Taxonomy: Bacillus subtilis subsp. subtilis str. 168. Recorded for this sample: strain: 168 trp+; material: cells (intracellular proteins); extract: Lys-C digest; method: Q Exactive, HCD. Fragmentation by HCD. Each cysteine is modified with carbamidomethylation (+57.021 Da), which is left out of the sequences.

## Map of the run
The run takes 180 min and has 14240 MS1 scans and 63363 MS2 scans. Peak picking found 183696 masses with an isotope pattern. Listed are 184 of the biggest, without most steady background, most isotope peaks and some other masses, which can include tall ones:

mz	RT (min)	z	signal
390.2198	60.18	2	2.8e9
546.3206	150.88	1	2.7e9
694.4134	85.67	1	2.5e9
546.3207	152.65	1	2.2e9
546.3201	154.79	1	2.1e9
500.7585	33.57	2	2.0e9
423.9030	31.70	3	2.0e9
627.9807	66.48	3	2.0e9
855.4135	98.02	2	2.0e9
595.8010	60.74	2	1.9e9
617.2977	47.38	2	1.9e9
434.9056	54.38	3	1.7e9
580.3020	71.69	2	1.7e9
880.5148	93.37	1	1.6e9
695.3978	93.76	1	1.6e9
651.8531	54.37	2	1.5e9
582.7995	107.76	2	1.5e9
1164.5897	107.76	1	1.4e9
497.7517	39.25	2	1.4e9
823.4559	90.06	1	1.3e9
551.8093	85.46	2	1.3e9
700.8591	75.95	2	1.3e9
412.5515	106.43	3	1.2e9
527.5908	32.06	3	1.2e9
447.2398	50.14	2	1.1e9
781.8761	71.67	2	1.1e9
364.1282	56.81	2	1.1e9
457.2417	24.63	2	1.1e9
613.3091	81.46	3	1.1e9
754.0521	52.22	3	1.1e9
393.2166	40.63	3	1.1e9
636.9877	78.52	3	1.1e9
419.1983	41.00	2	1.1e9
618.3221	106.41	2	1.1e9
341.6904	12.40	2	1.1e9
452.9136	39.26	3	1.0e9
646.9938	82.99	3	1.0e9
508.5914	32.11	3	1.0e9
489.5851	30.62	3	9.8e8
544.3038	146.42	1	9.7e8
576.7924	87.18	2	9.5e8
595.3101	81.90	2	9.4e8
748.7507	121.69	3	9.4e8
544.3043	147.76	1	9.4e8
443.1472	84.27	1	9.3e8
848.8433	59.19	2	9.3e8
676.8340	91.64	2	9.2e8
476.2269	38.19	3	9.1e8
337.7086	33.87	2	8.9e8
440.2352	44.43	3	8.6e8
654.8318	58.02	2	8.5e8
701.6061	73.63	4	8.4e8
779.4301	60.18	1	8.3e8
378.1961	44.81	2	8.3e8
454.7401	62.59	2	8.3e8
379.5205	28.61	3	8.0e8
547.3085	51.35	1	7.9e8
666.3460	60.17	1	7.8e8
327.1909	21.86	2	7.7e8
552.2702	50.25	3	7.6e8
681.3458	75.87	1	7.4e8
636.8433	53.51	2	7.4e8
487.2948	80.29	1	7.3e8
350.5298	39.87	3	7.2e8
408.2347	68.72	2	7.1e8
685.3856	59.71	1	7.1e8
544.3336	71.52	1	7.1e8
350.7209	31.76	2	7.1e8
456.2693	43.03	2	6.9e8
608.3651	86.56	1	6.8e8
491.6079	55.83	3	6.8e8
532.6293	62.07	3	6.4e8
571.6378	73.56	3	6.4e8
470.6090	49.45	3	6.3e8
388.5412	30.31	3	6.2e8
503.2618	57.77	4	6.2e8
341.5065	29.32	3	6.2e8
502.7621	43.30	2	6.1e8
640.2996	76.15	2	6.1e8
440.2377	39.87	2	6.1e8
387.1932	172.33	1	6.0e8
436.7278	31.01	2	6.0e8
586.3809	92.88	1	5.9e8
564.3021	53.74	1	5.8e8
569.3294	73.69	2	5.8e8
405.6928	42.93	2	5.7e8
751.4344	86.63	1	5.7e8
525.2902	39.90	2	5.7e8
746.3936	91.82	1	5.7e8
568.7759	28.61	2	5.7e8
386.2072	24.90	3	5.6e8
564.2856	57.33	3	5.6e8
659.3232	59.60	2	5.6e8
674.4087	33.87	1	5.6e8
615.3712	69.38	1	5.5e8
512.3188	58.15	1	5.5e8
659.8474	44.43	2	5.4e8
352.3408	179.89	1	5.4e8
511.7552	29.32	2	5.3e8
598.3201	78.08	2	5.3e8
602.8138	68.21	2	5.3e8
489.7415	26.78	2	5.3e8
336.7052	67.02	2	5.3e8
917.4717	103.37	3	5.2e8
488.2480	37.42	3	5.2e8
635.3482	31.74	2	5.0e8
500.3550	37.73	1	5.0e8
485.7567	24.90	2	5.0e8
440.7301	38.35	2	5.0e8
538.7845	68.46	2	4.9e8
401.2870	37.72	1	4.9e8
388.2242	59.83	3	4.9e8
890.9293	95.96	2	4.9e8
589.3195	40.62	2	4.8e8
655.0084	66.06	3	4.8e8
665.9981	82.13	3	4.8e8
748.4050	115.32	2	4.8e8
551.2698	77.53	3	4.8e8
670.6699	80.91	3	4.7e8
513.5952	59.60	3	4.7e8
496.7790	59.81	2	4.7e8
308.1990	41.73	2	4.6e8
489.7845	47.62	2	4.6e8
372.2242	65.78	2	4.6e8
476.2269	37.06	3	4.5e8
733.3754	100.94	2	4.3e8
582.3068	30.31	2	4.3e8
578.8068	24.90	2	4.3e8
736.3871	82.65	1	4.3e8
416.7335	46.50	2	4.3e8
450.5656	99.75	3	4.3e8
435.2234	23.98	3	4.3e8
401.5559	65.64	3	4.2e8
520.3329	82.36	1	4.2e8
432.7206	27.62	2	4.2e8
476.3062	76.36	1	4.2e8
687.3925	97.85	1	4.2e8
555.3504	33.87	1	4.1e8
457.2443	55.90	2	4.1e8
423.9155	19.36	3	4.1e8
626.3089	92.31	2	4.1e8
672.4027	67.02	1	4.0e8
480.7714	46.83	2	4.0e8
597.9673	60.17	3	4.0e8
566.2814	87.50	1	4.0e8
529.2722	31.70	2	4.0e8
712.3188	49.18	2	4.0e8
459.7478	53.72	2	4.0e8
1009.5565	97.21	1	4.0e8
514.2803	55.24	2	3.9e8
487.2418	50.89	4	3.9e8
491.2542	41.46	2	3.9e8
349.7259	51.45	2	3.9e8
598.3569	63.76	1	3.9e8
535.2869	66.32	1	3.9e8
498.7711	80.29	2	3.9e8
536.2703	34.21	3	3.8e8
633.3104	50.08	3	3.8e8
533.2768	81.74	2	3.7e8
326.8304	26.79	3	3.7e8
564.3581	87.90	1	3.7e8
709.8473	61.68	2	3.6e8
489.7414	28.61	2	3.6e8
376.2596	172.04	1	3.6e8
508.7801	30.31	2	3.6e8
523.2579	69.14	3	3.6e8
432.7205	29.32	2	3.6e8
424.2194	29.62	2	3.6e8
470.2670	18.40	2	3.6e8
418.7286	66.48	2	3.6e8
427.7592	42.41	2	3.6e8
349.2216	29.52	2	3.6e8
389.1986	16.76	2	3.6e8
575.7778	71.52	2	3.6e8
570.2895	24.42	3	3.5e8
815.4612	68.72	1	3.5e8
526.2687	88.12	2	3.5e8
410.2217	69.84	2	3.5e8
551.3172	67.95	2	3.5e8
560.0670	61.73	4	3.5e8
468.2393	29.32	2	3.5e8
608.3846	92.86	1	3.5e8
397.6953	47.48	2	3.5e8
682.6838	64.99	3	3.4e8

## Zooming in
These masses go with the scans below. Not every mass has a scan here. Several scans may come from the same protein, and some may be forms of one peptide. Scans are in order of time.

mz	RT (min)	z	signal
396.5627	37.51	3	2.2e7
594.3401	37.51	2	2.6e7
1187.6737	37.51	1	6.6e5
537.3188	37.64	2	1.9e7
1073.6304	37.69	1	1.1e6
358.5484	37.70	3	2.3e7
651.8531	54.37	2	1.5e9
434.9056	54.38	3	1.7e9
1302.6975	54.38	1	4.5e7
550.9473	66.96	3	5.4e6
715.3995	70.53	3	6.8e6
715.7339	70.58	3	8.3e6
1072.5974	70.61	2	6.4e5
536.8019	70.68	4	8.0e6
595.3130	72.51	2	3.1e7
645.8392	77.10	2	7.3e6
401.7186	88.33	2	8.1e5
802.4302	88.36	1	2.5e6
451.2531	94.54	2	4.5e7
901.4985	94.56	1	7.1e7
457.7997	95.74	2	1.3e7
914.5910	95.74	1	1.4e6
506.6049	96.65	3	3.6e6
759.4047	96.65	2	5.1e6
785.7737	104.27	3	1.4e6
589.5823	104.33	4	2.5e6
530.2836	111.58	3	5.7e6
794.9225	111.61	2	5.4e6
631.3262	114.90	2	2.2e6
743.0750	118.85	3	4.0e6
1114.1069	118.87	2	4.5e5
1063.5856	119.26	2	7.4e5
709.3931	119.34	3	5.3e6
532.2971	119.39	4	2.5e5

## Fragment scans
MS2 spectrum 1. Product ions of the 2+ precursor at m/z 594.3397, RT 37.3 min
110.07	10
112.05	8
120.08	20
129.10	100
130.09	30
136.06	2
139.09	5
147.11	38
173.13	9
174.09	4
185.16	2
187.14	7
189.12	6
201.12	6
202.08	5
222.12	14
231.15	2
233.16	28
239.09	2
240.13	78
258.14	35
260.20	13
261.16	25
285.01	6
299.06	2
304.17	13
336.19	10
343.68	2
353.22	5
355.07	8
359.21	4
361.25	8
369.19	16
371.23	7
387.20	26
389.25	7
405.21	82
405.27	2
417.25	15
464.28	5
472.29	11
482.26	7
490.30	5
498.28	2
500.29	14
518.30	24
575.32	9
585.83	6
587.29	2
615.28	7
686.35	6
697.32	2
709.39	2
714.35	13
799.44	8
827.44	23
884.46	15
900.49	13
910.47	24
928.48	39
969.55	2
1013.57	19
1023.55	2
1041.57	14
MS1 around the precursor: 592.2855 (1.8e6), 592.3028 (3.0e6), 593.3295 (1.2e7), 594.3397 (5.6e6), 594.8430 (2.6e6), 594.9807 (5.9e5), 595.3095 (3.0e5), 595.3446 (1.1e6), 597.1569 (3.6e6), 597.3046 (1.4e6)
Candidates:
#1 NSGAREVLTIK, 99%
Annotation: y1 = 147.11, y2 = 260.20, y3 = 361.25, b2 = 202.08, b6 = 615.28, b7 = 714.35, b8 = 827.44, b9 = 928.48, b10 = 1041.57, y1-H2O = 129.10, y1-NH3 = 130.09, b7-NH3 = 697.32, b8-H2O²⁺ = 405.21, b9-H2O = 910.47, b10-H2O = 1023.55, a2 = 174.09, a6 = 587.29, a7 = 686.35, a8 = 799.44, a9 = 900.49, a10 = 1013.57, parent-NH3²⁺ = 585.83

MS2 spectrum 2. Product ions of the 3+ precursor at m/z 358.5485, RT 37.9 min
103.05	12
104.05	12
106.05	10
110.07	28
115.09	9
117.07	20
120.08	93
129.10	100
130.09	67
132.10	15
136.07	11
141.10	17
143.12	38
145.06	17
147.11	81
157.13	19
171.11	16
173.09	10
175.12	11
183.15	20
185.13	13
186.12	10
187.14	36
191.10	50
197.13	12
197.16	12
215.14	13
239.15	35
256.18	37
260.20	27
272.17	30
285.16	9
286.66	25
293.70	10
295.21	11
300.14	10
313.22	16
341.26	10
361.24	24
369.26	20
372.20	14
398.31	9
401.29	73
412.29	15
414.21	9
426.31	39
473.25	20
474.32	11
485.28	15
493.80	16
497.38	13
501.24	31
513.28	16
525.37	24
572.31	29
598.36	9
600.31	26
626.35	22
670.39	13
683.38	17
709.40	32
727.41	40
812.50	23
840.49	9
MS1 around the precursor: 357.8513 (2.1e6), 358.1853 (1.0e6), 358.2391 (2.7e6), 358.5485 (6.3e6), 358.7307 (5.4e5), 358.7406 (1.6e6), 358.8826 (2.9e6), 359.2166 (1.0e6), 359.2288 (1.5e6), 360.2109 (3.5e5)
Relative to scan 1, this peptide measures about 114.04 Da lighter. Shared peaks include that scan's y1, y2 and y3. Moved by the same mass: scan 1's b6 to 501.24 (b5 here), b7 to 600.31 (b6 here).
Candidates:
#1 SGAREVLTIK, 99%
Annotation: y1 = 147.11, y2 = 260.20, y3 = 361.24, y4 = 474.32, y9²⁺ = 493.80, b2 = 145.06, b4 = 372.20, b5 = 501.24, b6 = 600.31, y1-H2O = 129.10, y1-NH3 = 130.09, y9-NH3²⁺ = 485.28, a2 = 117.07, a5 = 473.25, a6 = 572.31, internal GAR = 285.16, internal GARE = 414.21

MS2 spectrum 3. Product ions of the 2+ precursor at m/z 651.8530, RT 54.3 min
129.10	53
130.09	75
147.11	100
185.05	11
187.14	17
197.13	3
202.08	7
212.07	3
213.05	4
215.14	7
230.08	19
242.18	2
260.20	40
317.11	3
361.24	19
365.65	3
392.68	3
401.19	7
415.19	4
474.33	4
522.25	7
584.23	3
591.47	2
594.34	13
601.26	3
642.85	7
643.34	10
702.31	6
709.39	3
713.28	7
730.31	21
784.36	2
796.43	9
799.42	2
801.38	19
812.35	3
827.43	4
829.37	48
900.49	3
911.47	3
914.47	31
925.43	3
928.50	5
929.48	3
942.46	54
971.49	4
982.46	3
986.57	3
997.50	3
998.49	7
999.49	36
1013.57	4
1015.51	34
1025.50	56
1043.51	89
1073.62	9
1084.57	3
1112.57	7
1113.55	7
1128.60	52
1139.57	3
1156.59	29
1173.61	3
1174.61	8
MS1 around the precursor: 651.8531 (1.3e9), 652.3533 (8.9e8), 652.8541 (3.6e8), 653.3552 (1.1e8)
Compared with scan 1, the neutral mass is about 115.03 Da heavier. The peaks in common include scan 1's y1, y2 and y3. Moved by the same mass: that scan's b2 to 317.11 (b3 here), b6 to 730.31 (b7 here), b7 to 829.37 (b8 here), b8 to 942.46 (b9 here), b9 to 1043.51 (b10 here).
Candidates:
#1 DNSGAREVLTIK, 98%
Annotation: y1 = 147.11, y2 = 260.20, y3 = 361.24, y4 = 474.33, y10 = 1073.62, y11²⁺ = 594.34, b2 = 230.08, b3 = 317.11, b6 = 601.26, b7 = 730.31, b7²⁺ = 365.65, b8 = 829.37, b8²⁺ = 415.19, b9 = 942.46, b10 = 1043.51, b10²⁺ = 522.25, b11 = 1156.59, y1-H2O = 129.10, y1-NH3 = 130.09, y2-H2O = 242.18, b2-H2O = 212.07, b2-NH3 = 213.05, b6-NH3 = 584.23, b7-NH3 = 713.28, b8-NH3 = 812.35, b9-NH3 = 925.43, b10-H2O = 1025.50, b11-NH3 = 1139.57, a2 = 202.08, a7 = 702.31, a8 = 801.38, a9 = 914.47, a10 = 1015.51, a11 = 1128.60, parent-H2O²⁺ = 642.85, parent-NH3²⁺ = 643.34, internal LT-CO = 187.14, internal LT-H2O = 197.13, internal LT = 215.14

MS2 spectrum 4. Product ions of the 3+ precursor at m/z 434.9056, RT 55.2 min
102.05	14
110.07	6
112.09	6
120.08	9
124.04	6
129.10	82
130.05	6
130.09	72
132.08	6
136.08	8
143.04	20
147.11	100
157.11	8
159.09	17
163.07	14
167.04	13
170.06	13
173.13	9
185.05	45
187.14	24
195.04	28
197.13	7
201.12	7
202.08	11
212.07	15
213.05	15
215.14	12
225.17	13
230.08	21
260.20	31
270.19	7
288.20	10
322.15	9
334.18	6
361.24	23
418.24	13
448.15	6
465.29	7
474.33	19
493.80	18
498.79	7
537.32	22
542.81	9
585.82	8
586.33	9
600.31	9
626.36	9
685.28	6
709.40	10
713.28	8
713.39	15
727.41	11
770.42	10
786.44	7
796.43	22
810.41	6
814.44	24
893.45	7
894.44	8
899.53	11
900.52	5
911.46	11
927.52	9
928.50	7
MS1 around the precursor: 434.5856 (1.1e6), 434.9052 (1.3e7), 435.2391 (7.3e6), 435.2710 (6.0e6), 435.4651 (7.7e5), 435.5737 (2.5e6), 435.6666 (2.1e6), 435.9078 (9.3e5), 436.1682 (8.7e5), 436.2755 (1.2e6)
The same neutral mass as scan 3, in a different charge state. Shared peaks include scan 3's b2, y1, y2, y3 and y4.
Candidates:
#1 DNSGAREVLTIK, 99%
Annotation: y1 = 147.11, y2 = 260.20, y3 = 361.24, y4 = 474.33, y8²⁺ = 465.29, y9²⁺ = 493.80, y10²⁺ = 537.32, b2 = 230.08, y1-H2O = 129.10, y1-NH3 = 130.09, y11-NH3²⁺ = 585.82, b2-H2O = 212.07, b2-NH3 = 213.05, b7-NH3 = 713.28, a2 = 202.08, Imm-E = 102.05, Imm-R-NH3 = 112.09, y11-NH3²⁺+i = 586.33

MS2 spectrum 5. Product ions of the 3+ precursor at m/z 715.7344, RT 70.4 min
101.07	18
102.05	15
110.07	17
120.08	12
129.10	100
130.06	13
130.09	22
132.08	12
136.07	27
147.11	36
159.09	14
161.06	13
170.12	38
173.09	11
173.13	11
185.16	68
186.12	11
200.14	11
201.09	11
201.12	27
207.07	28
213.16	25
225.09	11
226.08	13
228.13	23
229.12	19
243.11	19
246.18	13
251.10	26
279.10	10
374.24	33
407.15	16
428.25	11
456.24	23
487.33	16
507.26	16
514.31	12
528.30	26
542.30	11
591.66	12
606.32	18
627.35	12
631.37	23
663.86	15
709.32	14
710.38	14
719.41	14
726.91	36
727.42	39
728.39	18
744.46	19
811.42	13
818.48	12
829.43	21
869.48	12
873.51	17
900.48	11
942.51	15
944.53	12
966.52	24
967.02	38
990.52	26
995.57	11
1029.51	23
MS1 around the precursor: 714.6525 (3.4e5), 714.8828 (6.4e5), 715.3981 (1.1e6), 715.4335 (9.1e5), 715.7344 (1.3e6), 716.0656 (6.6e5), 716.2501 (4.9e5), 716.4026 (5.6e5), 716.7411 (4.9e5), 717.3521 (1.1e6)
Candidates:
#1 VLGGSGRKTANIGDVIVCTVK selected as M+1, 90%
Annotation: y1 = 147.11, y2 = 246.18, y4 = 507.26, y5 = 606.32, y6 = 719.41, y7 = 818.48, y9 = 990.52, y19²⁺ = 966.52, b2 = 213.16, b7 = 627.35, b14²⁺ = 663.86, y1-H2O = 129.10, y1-NH3 = 130.09, y17-H2O²⁺ = 900.48, a2 = 185.16, internal LGG = 228.13, y19²⁺+i = 967.02

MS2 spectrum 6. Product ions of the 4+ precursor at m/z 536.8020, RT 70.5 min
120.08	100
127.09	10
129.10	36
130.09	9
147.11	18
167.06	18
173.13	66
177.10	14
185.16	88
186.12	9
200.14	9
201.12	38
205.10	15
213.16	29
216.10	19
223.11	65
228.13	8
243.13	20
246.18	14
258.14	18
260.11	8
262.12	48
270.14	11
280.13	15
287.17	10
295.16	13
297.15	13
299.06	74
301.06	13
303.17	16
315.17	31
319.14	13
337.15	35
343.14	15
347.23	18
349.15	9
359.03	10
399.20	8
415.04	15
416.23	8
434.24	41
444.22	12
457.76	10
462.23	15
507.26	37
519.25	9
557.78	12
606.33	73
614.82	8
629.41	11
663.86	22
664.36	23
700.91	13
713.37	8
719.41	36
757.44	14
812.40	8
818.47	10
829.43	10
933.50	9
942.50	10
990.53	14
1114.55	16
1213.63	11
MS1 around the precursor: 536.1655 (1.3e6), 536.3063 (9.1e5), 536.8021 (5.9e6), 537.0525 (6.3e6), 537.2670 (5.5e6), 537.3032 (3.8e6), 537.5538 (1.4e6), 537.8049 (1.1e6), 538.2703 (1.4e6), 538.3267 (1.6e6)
Candidates:
#1 VLGGSGRKTANIGDVIVCTVK, 99%
Annotation: y1 = 147.11, y2 = 246.18, y3 = 347.23, y4 = 507.26, y5 = 606.33, y6 = 719.41, y7 = 818.47, y8 = 933.50, y9 = 990.53, b2 = 213.16, b14²⁺ = 663.86, y1-H2O = 129.10, y1-NH3 = 130.09, a2 = 185.16, internal LGG = 228.13, internal LGGS = 315.17, b14²⁺+i = 664.36

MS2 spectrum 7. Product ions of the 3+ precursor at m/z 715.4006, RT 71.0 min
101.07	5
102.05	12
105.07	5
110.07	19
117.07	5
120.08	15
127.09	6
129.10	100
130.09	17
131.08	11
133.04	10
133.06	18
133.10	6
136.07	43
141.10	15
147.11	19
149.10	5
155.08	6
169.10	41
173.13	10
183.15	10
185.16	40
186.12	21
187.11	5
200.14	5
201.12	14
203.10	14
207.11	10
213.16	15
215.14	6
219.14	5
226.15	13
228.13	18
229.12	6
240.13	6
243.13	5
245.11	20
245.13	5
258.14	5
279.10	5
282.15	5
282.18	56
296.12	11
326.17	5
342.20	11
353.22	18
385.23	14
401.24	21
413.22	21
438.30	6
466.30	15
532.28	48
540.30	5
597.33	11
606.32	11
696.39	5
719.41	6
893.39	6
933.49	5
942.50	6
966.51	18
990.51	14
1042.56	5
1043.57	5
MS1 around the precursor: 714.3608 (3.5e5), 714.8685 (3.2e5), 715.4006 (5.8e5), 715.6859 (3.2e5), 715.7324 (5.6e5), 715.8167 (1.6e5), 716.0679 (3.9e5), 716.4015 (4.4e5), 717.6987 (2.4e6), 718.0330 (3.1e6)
Same neutral mass as scan 6, at another charge and at about the same time. Shared peaks include that scan's b2, y1, y5, y6, y8 and y9.
Candidates:
#1 VLGGSGRKTANIGDVIVCTVK, 90%
Annotation: y1 = 147.11, y5 = 606.32, y6 = 719.41, y8 = 933.49, y9 = 990.51, y19²⁺ = 966.51, b2 = 213.16, y1-H2O = 129.10, y1-NH3 = 130.09, b13-H2O²⁺ = 597.33, a2 = 185.16, Imm-C(cam) = 133.04

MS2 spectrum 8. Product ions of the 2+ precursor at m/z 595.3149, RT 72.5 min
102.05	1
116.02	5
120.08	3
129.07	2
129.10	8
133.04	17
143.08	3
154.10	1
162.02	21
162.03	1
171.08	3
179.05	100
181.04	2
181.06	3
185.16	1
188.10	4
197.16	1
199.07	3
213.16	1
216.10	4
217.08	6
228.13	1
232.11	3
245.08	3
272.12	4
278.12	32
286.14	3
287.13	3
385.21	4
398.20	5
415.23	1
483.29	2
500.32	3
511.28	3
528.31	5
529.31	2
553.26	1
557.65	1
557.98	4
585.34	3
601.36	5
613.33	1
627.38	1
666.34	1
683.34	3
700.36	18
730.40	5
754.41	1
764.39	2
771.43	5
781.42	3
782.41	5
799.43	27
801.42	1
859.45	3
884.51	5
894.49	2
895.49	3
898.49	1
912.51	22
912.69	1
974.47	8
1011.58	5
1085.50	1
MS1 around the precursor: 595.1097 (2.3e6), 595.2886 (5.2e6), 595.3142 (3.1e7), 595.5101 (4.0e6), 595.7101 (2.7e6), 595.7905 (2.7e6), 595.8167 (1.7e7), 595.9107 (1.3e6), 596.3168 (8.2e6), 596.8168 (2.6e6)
Candidates:
#1 KTANIGDVIVC, 99%
Annotation: y1 = 179.05, y2 = 278.12, b4 = 415.23, b5 = 528.31, b6 = 585.34, b7 = 700.36, b8 = 799.43, b9 = 912.51, b10 = 1011.58, b4-NH3 = 398.20, b5-NH3 = 511.28, b7-NH3 = 683.34, b8-H2O = 781.42, b8-NH3 = 782.41, b9-H2O = 894.49, b9-NH3 = 895.49, a5 = 500.32, a9 = 884.51, internal VI-CO = 185.16, internal VI = 213.16, internal NI = 228.13, internal GDV = 272.12, internal IGD = 286.14, internal TAN = 287.13, internal IGDV = 385.21, Imm-C(cam) = 133.04

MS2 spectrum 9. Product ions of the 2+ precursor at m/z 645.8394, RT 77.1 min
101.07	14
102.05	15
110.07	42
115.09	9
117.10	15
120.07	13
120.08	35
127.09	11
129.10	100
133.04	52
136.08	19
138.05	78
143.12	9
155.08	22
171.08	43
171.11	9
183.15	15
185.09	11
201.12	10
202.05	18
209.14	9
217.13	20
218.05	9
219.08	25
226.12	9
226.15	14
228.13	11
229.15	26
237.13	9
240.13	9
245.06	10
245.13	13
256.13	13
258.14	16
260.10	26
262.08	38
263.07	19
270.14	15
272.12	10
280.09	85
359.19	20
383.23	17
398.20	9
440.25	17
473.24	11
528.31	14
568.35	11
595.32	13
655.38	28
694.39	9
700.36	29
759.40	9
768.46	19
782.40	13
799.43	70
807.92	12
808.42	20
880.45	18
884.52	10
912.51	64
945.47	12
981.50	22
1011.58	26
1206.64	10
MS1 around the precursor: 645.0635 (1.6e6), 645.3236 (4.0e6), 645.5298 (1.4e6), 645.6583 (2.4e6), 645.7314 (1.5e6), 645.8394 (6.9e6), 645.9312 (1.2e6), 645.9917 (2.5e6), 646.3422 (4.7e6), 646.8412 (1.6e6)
Relative to scan 8, this peptide measures about 101.05 Da heavier. Shared peaks include scan 8's b5, b7, b8, b9 and b10. Shifted by that mass: that scan's y1 to 280.09 (y2 here).
Candidates:
#1 KTANIGDVIVCT, 99%
Annotation: y1 = 120.07, y2 = 280.09, b5 = 528.31, b7 = 700.36, b8 = 799.43, b9 = 912.51, b10 = 1011.58, y1-H2O = 102.05, y2-H2O = 262.08, b4-NH3 = 398.20, b8-NH3 = 782.40, a9 = 884.52, internal GDV = 272.12, Imm-C(cam) = 133.04

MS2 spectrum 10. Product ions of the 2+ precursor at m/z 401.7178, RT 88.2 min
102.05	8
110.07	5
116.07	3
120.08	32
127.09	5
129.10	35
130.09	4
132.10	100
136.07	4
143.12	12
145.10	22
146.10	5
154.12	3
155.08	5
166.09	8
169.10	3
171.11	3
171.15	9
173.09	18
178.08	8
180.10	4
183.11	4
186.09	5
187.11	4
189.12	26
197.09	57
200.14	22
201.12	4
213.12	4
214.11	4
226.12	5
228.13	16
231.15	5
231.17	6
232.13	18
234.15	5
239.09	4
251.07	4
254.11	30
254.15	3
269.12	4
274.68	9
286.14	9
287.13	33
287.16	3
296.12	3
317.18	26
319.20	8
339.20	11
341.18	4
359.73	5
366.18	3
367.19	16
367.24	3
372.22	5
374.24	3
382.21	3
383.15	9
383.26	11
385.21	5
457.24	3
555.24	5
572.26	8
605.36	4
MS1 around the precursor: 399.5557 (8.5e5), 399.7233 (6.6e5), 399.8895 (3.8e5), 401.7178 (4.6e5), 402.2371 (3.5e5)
Candidates:
#1 TANIGDVI, 98%
Annotation: y1 = 132.10, y2 = 231.17, b2 = 173.09, b3 = 287.13, b5 = 457.24, b6 = 572.26, y4-H2O = 385.21, b2-H2O = 155.08, b3-H2O = 269.12, b4-H2O = 382.21, b6-NH3 = 555.24, a2 = 145.10, internal IGD = 286.14

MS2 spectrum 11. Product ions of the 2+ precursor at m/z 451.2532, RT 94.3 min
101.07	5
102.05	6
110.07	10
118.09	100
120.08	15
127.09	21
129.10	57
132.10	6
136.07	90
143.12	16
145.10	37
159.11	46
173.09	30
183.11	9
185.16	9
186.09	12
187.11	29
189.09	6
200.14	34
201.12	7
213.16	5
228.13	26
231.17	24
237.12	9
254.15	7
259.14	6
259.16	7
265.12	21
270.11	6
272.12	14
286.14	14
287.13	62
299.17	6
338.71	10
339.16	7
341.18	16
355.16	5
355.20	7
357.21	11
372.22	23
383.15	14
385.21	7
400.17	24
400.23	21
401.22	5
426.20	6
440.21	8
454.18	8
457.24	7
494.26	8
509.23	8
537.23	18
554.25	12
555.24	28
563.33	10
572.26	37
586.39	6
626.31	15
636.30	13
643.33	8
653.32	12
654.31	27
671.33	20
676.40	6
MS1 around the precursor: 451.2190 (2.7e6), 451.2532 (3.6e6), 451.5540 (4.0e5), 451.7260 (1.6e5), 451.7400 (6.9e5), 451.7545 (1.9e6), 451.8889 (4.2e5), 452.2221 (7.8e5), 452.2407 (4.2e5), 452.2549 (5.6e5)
Relative to scan 10, the neutral mass is about 99.07 Da heavier. Recurring here: that scan's b2, b3, b5 and b6. Shifted by that mass: scan 10's y1 to 231.17 (y2 here).
Candidates:
#1 TANIGDVIV, 99%
Annotation: y1 = 118.09, y2 = 231.17, b2 = 173.09, b3 = 287.13, b5 = 457.24, b6 = 572.26, b7 = 671.33, y2-H2O = 213.16, b3-NH3 = 270.11, b5-NH3 = 440.21, b6-H2O = 554.25, b6-NH3 = 555.24, b7-H2O = 653.32, b7-NH3 = 654.31, a2 = 145.10, a3 = 259.14, a7 = 643.33, internal GDV = 272.12, internal IGD = 286.14, internal ANI = 299.17, internal IGDV = 385.21

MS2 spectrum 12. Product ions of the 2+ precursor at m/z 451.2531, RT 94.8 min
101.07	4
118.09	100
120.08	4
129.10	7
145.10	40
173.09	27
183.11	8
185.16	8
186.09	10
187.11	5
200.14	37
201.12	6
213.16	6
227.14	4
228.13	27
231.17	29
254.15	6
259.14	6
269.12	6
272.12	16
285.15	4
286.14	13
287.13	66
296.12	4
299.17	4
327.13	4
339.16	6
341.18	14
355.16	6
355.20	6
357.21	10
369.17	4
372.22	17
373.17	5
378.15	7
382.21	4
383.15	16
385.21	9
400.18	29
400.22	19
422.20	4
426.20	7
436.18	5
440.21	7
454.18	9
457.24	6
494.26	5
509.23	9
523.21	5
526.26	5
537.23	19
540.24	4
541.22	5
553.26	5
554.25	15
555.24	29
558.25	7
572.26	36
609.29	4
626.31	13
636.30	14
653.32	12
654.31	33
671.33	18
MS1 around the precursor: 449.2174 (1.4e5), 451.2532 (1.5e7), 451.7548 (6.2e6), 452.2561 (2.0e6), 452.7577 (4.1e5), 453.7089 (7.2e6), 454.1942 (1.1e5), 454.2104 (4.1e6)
Same precursor as scan 11. Shared peaks include scan 11's b2, b3, b5, b6, b7, y1 and y2.
Candidates:
#1 TANIGDVIV, 99%
Annotation: y1 = 118.09, y2 = 231.17, b2 = 173.09, b3 = 287.13, b4 = 400.22, b5 = 457.24, b6 = 572.26, b7 = 671.33, y2-H2O = 213.16, b3-H2O = 269.12, b4-H2O = 382.21, b5-NH3 = 440.21, b6-H2O = 554.25, b6-NH3 = 555.24, b7-H2O = 653.32, b7-NH3 = 654.31, a2 = 145.10, a3 = 259.14, a4 = 372.22, internal AN = 186.09, internal NI-CO = 200.14, internal NI = 228.13, internal GDV = 272.12, internal NIG = 285.15, internal IGD = 286.14, internal ANI = 299.17, internal IGDV = 385.21, internal NIGD = 400.18

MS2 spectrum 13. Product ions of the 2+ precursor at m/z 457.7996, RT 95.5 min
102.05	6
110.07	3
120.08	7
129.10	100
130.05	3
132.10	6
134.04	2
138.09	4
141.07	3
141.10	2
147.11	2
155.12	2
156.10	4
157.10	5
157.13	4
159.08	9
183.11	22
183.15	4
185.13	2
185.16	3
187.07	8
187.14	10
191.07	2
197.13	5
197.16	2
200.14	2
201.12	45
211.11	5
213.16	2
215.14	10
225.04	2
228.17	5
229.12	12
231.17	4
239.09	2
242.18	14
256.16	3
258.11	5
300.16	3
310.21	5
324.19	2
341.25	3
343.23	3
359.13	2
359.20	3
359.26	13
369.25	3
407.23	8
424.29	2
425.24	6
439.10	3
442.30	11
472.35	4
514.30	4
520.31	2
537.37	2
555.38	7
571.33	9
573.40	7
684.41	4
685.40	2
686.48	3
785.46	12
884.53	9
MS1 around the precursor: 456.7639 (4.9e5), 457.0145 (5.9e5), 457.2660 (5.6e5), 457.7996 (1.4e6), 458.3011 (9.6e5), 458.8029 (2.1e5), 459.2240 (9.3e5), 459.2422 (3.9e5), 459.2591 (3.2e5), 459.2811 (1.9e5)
Candidates:
#1 EVLTIKVL, 99%
Annotation: y1 = 132.10, y2 = 231.17, y3 = 359.26, y4 = 472.35, y5 = 573.40, y6 = 686.48, b2 = 229.12, y2-H2O = 213.16, y3-H2O = 341.25, y5-H2O = 555.38, b2-H2O = 211.11, b3-H2O = 324.19, b4-H2O = 425.24, a1 = 102.05, a2 = 201.12, internal TIK = 343.23, internal TIKV = 442.30

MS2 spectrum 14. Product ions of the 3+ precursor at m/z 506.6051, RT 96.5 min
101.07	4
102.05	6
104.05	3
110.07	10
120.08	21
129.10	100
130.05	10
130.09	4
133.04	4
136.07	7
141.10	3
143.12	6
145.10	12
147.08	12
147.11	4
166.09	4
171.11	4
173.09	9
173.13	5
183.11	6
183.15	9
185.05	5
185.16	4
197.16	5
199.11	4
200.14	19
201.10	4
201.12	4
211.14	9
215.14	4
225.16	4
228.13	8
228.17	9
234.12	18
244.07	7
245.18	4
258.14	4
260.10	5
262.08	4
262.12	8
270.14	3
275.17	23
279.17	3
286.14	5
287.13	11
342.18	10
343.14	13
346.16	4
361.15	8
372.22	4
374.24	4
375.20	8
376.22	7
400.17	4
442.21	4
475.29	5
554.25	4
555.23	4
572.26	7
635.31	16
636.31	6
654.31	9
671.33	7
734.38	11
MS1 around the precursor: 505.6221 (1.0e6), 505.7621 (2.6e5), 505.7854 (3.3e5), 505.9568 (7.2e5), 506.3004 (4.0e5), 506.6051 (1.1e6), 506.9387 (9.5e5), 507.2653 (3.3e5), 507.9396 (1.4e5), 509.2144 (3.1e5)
Compared with scan 11, this peptide measures about 616.30 Da heavier. Recurring here: that scan's b2, b3, b6 and b7. Moved by the same mass: that scan's y1 to 734.38 (y6 here).
Candidates:
#1 TANIGDVIVCTVKQ, 99%
Annotation: y1 = 147.08, y2 = 275.17, y3 = 374.24, y4 = 475.29, y5 = 635.31, y6 = 734.38, b2 = 173.09, b3 = 287.13, b6 = 572.26, b7 = 671.33, y1-NH3 = 130.05, y2-NH3 = 258.14, b6-H2O = 554.25, b6-NH3 = 555.23, b7-NH3 = 654.31, a2 = 145.10, internal IGD = 286.14, internal VCT-H2O = 343.14, internal VCT = 361.15, Imm-Q = 101.07, Imm-C(cam) = 133.04

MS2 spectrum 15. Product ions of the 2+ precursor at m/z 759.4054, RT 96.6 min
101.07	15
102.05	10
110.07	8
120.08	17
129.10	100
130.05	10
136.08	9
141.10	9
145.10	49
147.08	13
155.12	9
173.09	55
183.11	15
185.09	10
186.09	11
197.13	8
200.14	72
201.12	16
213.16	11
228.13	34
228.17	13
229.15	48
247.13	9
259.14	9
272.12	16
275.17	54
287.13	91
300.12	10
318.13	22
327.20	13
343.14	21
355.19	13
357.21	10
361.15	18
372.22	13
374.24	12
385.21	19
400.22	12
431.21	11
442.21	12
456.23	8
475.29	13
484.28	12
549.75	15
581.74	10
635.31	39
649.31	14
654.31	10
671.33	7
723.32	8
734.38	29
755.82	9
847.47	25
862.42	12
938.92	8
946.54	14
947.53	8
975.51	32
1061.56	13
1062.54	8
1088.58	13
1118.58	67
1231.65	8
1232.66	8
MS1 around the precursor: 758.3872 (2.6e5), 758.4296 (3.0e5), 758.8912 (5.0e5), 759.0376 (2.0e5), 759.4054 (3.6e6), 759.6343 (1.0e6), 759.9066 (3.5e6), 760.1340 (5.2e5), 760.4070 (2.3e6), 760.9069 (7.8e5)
Same neutral mass as scan 14, at another charge and at about the same time. Recurring here: scan 14's b3, b7, y1, y2, y3, y4, y5 and y6.
Candidates:
#1 TANIGDVIVCTVKQ, 99%
Annotation: y1 = 147.08, y2 = 275.17, y3 = 374.24, y4 = 475.29, y5 = 635.31, y6 = 734.38, y7 = 847.47, y8 = 946.54, y9 = 1061.56, y10 = 1118.58, b2 = 173.09, b3 = 287.13, b7 = 671.33, y1-NH3 = 130.05, y3-NH3 = 357.21, b7-NH3 = 654.31, a2 = 145.10, a3 = 259.14, internal TV-H2O = 183.11, internal AN = 186.09, internal NI-CO = 200.14, internal TV = 201.12, internal VI = 213.16, internal NI = 228.13, internal VK = 228.17, internal GDV = 272.12, internal VCT-H2O = 343.14, internal VCT = 361.15, internal IGDV = 385.21, Imm-Q = 101.07

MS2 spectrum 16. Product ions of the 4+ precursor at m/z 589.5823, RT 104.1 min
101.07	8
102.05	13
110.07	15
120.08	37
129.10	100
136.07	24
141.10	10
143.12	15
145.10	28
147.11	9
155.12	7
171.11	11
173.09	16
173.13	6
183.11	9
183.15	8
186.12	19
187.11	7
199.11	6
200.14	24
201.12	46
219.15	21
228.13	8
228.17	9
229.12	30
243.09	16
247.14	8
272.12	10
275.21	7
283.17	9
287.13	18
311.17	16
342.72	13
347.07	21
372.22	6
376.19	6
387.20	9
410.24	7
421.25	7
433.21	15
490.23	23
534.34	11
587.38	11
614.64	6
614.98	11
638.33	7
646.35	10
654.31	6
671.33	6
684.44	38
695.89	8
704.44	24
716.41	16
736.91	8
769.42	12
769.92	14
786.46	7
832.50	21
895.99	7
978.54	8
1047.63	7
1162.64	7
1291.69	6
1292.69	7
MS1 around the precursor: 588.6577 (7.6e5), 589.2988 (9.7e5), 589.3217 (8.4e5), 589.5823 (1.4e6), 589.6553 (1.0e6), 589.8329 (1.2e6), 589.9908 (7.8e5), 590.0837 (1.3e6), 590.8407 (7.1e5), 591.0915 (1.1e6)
Relative to scan 15, the neutral mass is about 837.50 Da heavier. Recurring here: scan 15's b2, b3 and b7.
Candidates:
#1 TANIGDVIVCTVKQATPGGVVKK, 90%
Annotation: y1 = 147.11, y2 = 275.21, y6 = 587.38, y7 = 684.44, y7²⁺ = 342.72, y14²⁺ = 736.91, y19²⁺ = 978.54, b2 = 173.09, b3 = 287.13, b7 = 671.33, y1-H2O = 129.10, b7-NH3 = 654.31, a2 = 145.10, Imm-Q = 101.07

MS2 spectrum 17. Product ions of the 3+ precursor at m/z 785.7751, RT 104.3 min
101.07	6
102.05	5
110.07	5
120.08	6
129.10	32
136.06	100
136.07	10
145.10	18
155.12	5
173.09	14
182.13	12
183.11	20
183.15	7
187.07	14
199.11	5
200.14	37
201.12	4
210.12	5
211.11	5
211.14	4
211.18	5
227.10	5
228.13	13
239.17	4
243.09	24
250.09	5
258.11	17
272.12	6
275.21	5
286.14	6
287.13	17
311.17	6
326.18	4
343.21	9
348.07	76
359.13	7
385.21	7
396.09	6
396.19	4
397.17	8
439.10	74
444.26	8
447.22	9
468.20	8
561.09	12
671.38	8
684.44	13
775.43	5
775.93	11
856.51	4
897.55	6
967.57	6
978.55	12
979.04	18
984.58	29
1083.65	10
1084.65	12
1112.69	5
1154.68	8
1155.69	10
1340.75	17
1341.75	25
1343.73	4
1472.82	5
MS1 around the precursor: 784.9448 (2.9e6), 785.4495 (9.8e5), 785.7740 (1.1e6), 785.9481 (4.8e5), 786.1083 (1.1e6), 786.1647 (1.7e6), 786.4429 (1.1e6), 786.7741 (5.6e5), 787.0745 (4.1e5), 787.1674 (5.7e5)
Same neutral mass as scan 16, in a different charge state and at about the same time. Shared peaks include that scan's b2, b3, y2, y7 and y19²⁺.
Candidates:
#1 TANIGDVIVCTVKQATPGGVVKK, 90%
Annotation: y2 = 275.21, y7 = 684.44, y10 = 984.58, y14 = 1472.82, y19²⁺ = 978.55, b2 = 173.09, b3 = 287.13, y1-H2O = 129.10, a2 = 145.10, Imm-Q = 101.07, y19²⁺+i = 979.04

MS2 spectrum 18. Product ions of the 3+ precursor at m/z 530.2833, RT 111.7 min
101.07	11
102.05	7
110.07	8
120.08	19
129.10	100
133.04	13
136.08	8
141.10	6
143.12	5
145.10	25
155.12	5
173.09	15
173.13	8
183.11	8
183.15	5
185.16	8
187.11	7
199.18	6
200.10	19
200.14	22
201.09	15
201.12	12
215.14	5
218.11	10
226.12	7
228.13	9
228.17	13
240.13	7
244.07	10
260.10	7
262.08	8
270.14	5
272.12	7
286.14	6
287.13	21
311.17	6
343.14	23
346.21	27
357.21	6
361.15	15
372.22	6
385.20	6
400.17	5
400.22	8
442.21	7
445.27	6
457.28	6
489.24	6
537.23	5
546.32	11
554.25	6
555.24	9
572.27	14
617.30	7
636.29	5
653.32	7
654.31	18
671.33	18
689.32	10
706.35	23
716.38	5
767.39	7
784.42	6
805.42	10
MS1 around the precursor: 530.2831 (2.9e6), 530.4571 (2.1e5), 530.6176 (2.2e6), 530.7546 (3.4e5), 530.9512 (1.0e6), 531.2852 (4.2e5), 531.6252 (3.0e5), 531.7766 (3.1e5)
Against scan 15, this peptide measures about 71.03 Da heavier. Recurring here: that scan's b2, b3 and b7. Moved by the same mass: that scan's y1 to 218.11 (y2 here), y2 to 346.21 (y3 here), y3 to 445.27 (y4 here), y4 to 546.32 (y5 here), y5 to 706.35 (y6 here).
Candidates:
#1 TANIGDVIVCTVKQA, 99%
Annotation: y2 = 218.11, y3 = 346.21, y4 = 445.27, y5 = 546.32, y6 = 706.35, y7 = 805.42, b2 = 173.09, b3 = 287.13, b6 = 572.27, b7 = 671.33, b8 = 784.42, y2-H2O = 200.10, y2-NH3 = 201.09, y6-NH3 = 689.32, b6-H2O = 554.25, b6-NH3 = 555.24, b7-H2O = 653.32, b7-NH3 = 654.31, b8-NH3 = 767.39, a2 = 145.10, internal GDV = 272.12, internal IGD = 286.14, internal VCT-H2O = 343.14, internal VCT = 361.15, internal IGDV = 385.20, internal CTVK = 489.24, Imm-Q = 101.07, Imm-C(cam) = 133.04

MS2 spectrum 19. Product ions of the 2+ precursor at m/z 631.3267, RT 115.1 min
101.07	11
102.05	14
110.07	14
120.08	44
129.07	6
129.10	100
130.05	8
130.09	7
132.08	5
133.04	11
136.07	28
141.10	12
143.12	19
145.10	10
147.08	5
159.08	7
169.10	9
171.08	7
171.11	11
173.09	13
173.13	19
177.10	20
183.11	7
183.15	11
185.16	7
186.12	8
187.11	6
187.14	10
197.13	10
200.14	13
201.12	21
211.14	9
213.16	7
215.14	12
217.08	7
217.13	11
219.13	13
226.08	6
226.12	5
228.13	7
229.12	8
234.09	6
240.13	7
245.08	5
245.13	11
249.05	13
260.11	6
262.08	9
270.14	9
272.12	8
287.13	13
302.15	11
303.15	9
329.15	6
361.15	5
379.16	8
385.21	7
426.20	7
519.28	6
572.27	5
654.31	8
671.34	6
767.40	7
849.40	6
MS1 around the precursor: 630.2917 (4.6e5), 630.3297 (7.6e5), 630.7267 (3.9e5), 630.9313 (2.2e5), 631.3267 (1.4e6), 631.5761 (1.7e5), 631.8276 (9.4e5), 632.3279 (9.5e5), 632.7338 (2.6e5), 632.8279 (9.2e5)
Relative to scan 14, the neutral mass is about 256.15 Da lighter. The peaks in common include scan 14's b2, b3, b6 and b7. Shifted by that mass: that scan's y4 to 219.13 (y2 here), y5 to 379.16 (y3 here).
Candidates:
#1 TANIGDVIVCTV, 90%
Annotation: y2 = 219.13, y3 = 379.16, b2 = 173.09, b3 = 287.13, b6 = 572.27, b7 = 671.34, y2-H2O = 201.12, y3-H2O = 361.15, b7-NH3 = 654.31, b8-NH3 = 767.40, a2 = 145.10, Imm-C(cam) = 133.04

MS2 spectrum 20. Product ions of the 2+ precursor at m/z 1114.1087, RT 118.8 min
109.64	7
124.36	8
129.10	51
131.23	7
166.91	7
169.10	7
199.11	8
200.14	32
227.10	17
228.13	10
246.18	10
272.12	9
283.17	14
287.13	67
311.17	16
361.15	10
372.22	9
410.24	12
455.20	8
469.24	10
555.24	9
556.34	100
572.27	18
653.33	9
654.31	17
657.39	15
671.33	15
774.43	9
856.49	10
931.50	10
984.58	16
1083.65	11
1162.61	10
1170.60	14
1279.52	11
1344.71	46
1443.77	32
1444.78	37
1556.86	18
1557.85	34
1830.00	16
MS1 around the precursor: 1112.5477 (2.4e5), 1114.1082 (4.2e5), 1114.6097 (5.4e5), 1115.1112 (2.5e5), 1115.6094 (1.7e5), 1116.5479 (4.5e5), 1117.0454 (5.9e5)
Compared with scan 16, the neutral mass is about 128.10 Da lighter. The peaks in common include that scan's b3 and b7. Shifted by that mass: that scan's y7 to 556.34 (y6 here).
Candidates:
#1 TANIGDVIVCTVKQATPGGVVK, 99%
Annotation: y2 = 246.18, y6 = 556.34, y7 = 657.39, y9 = 856.49, y10 = 984.58, y11 = 1083.65, y13 = 1344.71, y14 = 1443.77, y15 = 1556.86, b3 = 287.13, b6 = 572.27, b7 = 671.33, y1-H2O = 129.10, b6-NH3 = 555.24, b7-H2O = 653.33, b7-NH3 = 654.31, internal TP = 199.11, internal NI-CO = 200.14, internal NI = 228.13, internal GDV = 272.12, internal PGGV = 311.17, internal VCT = 361.15, internal PGGVV = 410.24, y14+i = 1444.78

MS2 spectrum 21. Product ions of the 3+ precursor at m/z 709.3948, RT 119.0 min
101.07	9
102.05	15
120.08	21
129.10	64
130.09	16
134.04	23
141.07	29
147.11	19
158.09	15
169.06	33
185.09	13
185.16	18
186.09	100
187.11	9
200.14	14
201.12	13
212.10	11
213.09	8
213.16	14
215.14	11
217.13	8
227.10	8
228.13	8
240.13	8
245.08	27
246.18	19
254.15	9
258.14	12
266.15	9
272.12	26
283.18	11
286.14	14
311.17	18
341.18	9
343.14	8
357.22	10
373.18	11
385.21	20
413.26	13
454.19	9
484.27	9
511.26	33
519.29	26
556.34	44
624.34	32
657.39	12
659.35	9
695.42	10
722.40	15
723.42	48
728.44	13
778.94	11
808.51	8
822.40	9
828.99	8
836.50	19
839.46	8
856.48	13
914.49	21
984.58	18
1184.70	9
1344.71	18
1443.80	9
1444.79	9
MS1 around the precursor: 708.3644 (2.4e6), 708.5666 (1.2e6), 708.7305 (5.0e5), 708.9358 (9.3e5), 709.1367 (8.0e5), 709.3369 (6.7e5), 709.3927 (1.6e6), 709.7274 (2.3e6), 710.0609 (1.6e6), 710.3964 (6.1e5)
Against scan 20, the neutral mass is about 101.04 Da lighter. Recurring here: that scan's y2, y6, y7, y9, y10, y13 and y14.
Candidates:
#1 ANIGDVIVCTVKQATPGGVVK, 99%
Annotation: y1 = 147.11, y2 = 246.18, y6 = 556.34, y7 = 657.39, y8 = 728.44, y9 = 856.48, y10 = 984.58, y12 = 1184.70, y13 = 1344.71, y14 = 1443.80, y14²⁺ = 722.40, y15²⁺ = 778.94, y18²⁺ = 914.49, b2 = 186.09, y1-H2O = 129.10, y1-NH3 = 130.09, y9-NH3 = 839.46, b2-NH3 = 169.06, b5-NH3 = 454.19, a2 = 158.09, internal PGG = 212.10, internal GDV = 272.12, internal IGD = 286.14, internal PGGV = 311.17, internal IGDV = 385.21, Imm-Q = 101.07, y14+i = 1444.79

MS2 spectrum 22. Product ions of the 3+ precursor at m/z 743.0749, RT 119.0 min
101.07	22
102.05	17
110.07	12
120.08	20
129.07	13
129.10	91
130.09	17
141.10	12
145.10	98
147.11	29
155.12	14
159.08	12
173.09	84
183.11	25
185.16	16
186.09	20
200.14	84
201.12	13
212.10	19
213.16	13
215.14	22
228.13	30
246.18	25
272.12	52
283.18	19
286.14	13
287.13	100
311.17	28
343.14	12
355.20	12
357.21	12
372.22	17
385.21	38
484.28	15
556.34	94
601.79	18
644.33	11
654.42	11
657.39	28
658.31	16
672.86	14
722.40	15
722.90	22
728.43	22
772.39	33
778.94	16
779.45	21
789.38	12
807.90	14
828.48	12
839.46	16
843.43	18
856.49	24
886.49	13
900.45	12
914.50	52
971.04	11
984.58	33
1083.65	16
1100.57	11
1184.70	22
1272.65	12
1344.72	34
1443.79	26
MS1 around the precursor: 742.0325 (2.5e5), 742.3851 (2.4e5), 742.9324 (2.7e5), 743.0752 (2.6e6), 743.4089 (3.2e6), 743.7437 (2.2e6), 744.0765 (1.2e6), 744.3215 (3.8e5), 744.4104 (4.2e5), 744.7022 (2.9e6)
Same neutral mass as scan 20, at another charge and at about the same time. Shared peaks include scan 20's y2, y6, y7, y9, y10, y11, y13 and y14.
Candidates:
#1 TANIGDVIVCTVKQATPGGVVK, 99%
Annotation: y1 = 147.11, y2 = 246.18, y6 = 556.34, y7 = 657.39, y8 = 728.43, y9 = 856.49, y10 = 984.58, y11 = 1083.65, y12 = 1184.70, y13 = 1344.72, y13²⁺ = 672.86, y14 = 1443.79, y14²⁺ = 722.40, y15²⁺ = 778.94, y16²⁺ = 828.48, y18²⁺ = 914.50, y19²⁺ = 971.04, b2 = 173.09, b3 = 287.13, y1-H2O = 129.10, y1-NH3 = 130.09, y9-NH3 = 839.46, y10-NH3²⁺ = 484.28, a2 = 145.10, internal TV-H2O = 183.11, internal VI-CO = 185.16, internal AN = 186.09, internal NI-CO = 200.14, internal TV = 201.12, internal PGG = 212.10, internal VI = 213.16, internal NI = 228.13, internal GDV = 272.12, internal IGD = 286.14, internal PGGV = 311.17, internal IGDV = 385.21, Imm-Q = 101.07, y14²⁺+i = 722.90, y15²⁺+i = 779.45

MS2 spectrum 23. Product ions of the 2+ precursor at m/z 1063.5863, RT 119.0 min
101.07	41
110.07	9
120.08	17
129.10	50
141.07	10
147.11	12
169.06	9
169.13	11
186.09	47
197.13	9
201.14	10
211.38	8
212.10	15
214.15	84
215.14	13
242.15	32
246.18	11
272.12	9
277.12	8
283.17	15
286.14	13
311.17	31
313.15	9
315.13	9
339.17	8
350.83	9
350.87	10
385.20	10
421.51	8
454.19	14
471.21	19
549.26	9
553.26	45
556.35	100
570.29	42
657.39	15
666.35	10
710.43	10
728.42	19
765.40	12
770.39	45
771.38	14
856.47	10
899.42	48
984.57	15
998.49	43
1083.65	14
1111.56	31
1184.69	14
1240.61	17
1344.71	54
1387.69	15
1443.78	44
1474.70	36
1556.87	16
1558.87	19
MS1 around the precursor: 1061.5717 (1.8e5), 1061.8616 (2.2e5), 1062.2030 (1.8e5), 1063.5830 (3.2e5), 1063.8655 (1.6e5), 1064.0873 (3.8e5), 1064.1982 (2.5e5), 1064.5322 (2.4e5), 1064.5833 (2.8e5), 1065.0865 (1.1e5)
The same neutral mass as scan 21, in a different charge state and at about the same time. Recurring here: that scan's y6, y7, y8, y9, y10, y12, y13 and y14.
Candidates:
#1 ANIGDVIVCTVKQATPGGVVK, 99%
Annotation: y1 = 147.11, y2 = 246.18, y6 = 556.35, y7 = 657.39, y8 = 728.42, y9 = 856.47, y10 = 984.57, y11 = 1083.65, y12 = 1184.69, y13 = 1344.71, y14 = 1443.78, y15 = 1556.87, b2 = 186.09, b5 = 471.21, b6 = 570.29, y1-H2O = 129.10, y8-H2O = 710.43, b2-NH3 = 169.06, b4-NH3 = 339.17, b5-NH3 = 454.19, b6-NH3 = 553.26, b7-NH3 = 666.35, b8-NH3 = 765.40, internal PGG = 212.10, internal GDV = 272.12, internal IGD = 286.14, internal PGGV = 311.17, internal TPGG = 313.15, internal IGDV = 385.20, Imm-Q = 101.07

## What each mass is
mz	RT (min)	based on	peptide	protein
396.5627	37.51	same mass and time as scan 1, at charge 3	NSGAREVLTIK	rplN
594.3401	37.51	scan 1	NSGAREVLTIK	rplN
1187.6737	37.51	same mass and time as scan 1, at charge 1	NSGAREVLTIK	rplN
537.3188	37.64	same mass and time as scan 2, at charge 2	SGAREVLTIK	rplN
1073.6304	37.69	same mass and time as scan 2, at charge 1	SGAREVLTIK	rplN
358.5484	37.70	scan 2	SGAREVLTIK	rplN
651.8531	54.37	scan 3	DNSGAREVLTIK	rplN
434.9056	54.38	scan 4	DNSGAREVLTIK	rplN
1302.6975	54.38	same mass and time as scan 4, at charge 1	DNSGAREVLTIK	rplN
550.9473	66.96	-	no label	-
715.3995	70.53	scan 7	VLGGSGRKTANIGDVIVCTVK	rplN
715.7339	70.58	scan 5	VLGGSGRKTANIGDVIVCTVK selected as M+1	rplN
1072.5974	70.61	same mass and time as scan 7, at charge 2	VLGGSGRKTANIGDVIVCTVK	rplN
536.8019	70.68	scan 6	VLGGSGRKTANIGDVIVCTVK	rplN
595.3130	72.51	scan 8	KTANIGDVIVC	rplN
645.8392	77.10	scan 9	KTANIGDVIVCT	rplN
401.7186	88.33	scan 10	TANIGDVI	rplN
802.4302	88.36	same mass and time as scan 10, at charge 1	TANIGDVI	rplN
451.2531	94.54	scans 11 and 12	TANIGDVIV	rplN
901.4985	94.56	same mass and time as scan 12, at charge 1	TANIGDVIV	rplN
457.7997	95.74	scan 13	EVLTIKVL	rplN
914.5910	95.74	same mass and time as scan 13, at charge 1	EVLTIKVL	rplN
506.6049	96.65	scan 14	TANIGDVIVCTVKQ	rplN
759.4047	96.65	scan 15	TANIGDVIVCTVKQ	rplN
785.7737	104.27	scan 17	TANIGDVIVCTVKQATPGGVVKK	rplN
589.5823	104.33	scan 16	TANIGDVIVCTVKQATPGGVVKK	rplN
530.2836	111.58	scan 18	TANIGDVIVCTVKQA	rplN
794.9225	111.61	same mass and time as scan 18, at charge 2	TANIGDVIVCTVKQA	rplN
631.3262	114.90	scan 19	TANIGDVIVCTV	rplN
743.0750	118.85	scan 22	TANIGDVIVCTVKQATPGGVVK	rplN
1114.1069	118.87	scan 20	TANIGDVIVCTVKQATPGGVVK	rplN
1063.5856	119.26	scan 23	ANIGDVIVCTVKQATPGGVVK	rplN
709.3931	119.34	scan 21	ANIGDVIVCTVKQATPGGVVK	rplN
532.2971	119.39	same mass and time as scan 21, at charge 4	ANIGDVIVCTVKQATPGGVVK	rplN

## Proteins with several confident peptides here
- Scans 1, 2, 3, 4, 5, 6, 7, 8, 9, 10, 11, 12, 13, 14, 15, 16, 17, 18, 19, 20, 21, 22 and 23: 15 peptides of Large ribosomal subunit protein uL14 (rplN, P12875). These scans cover residues 12-54 of its 122 residues.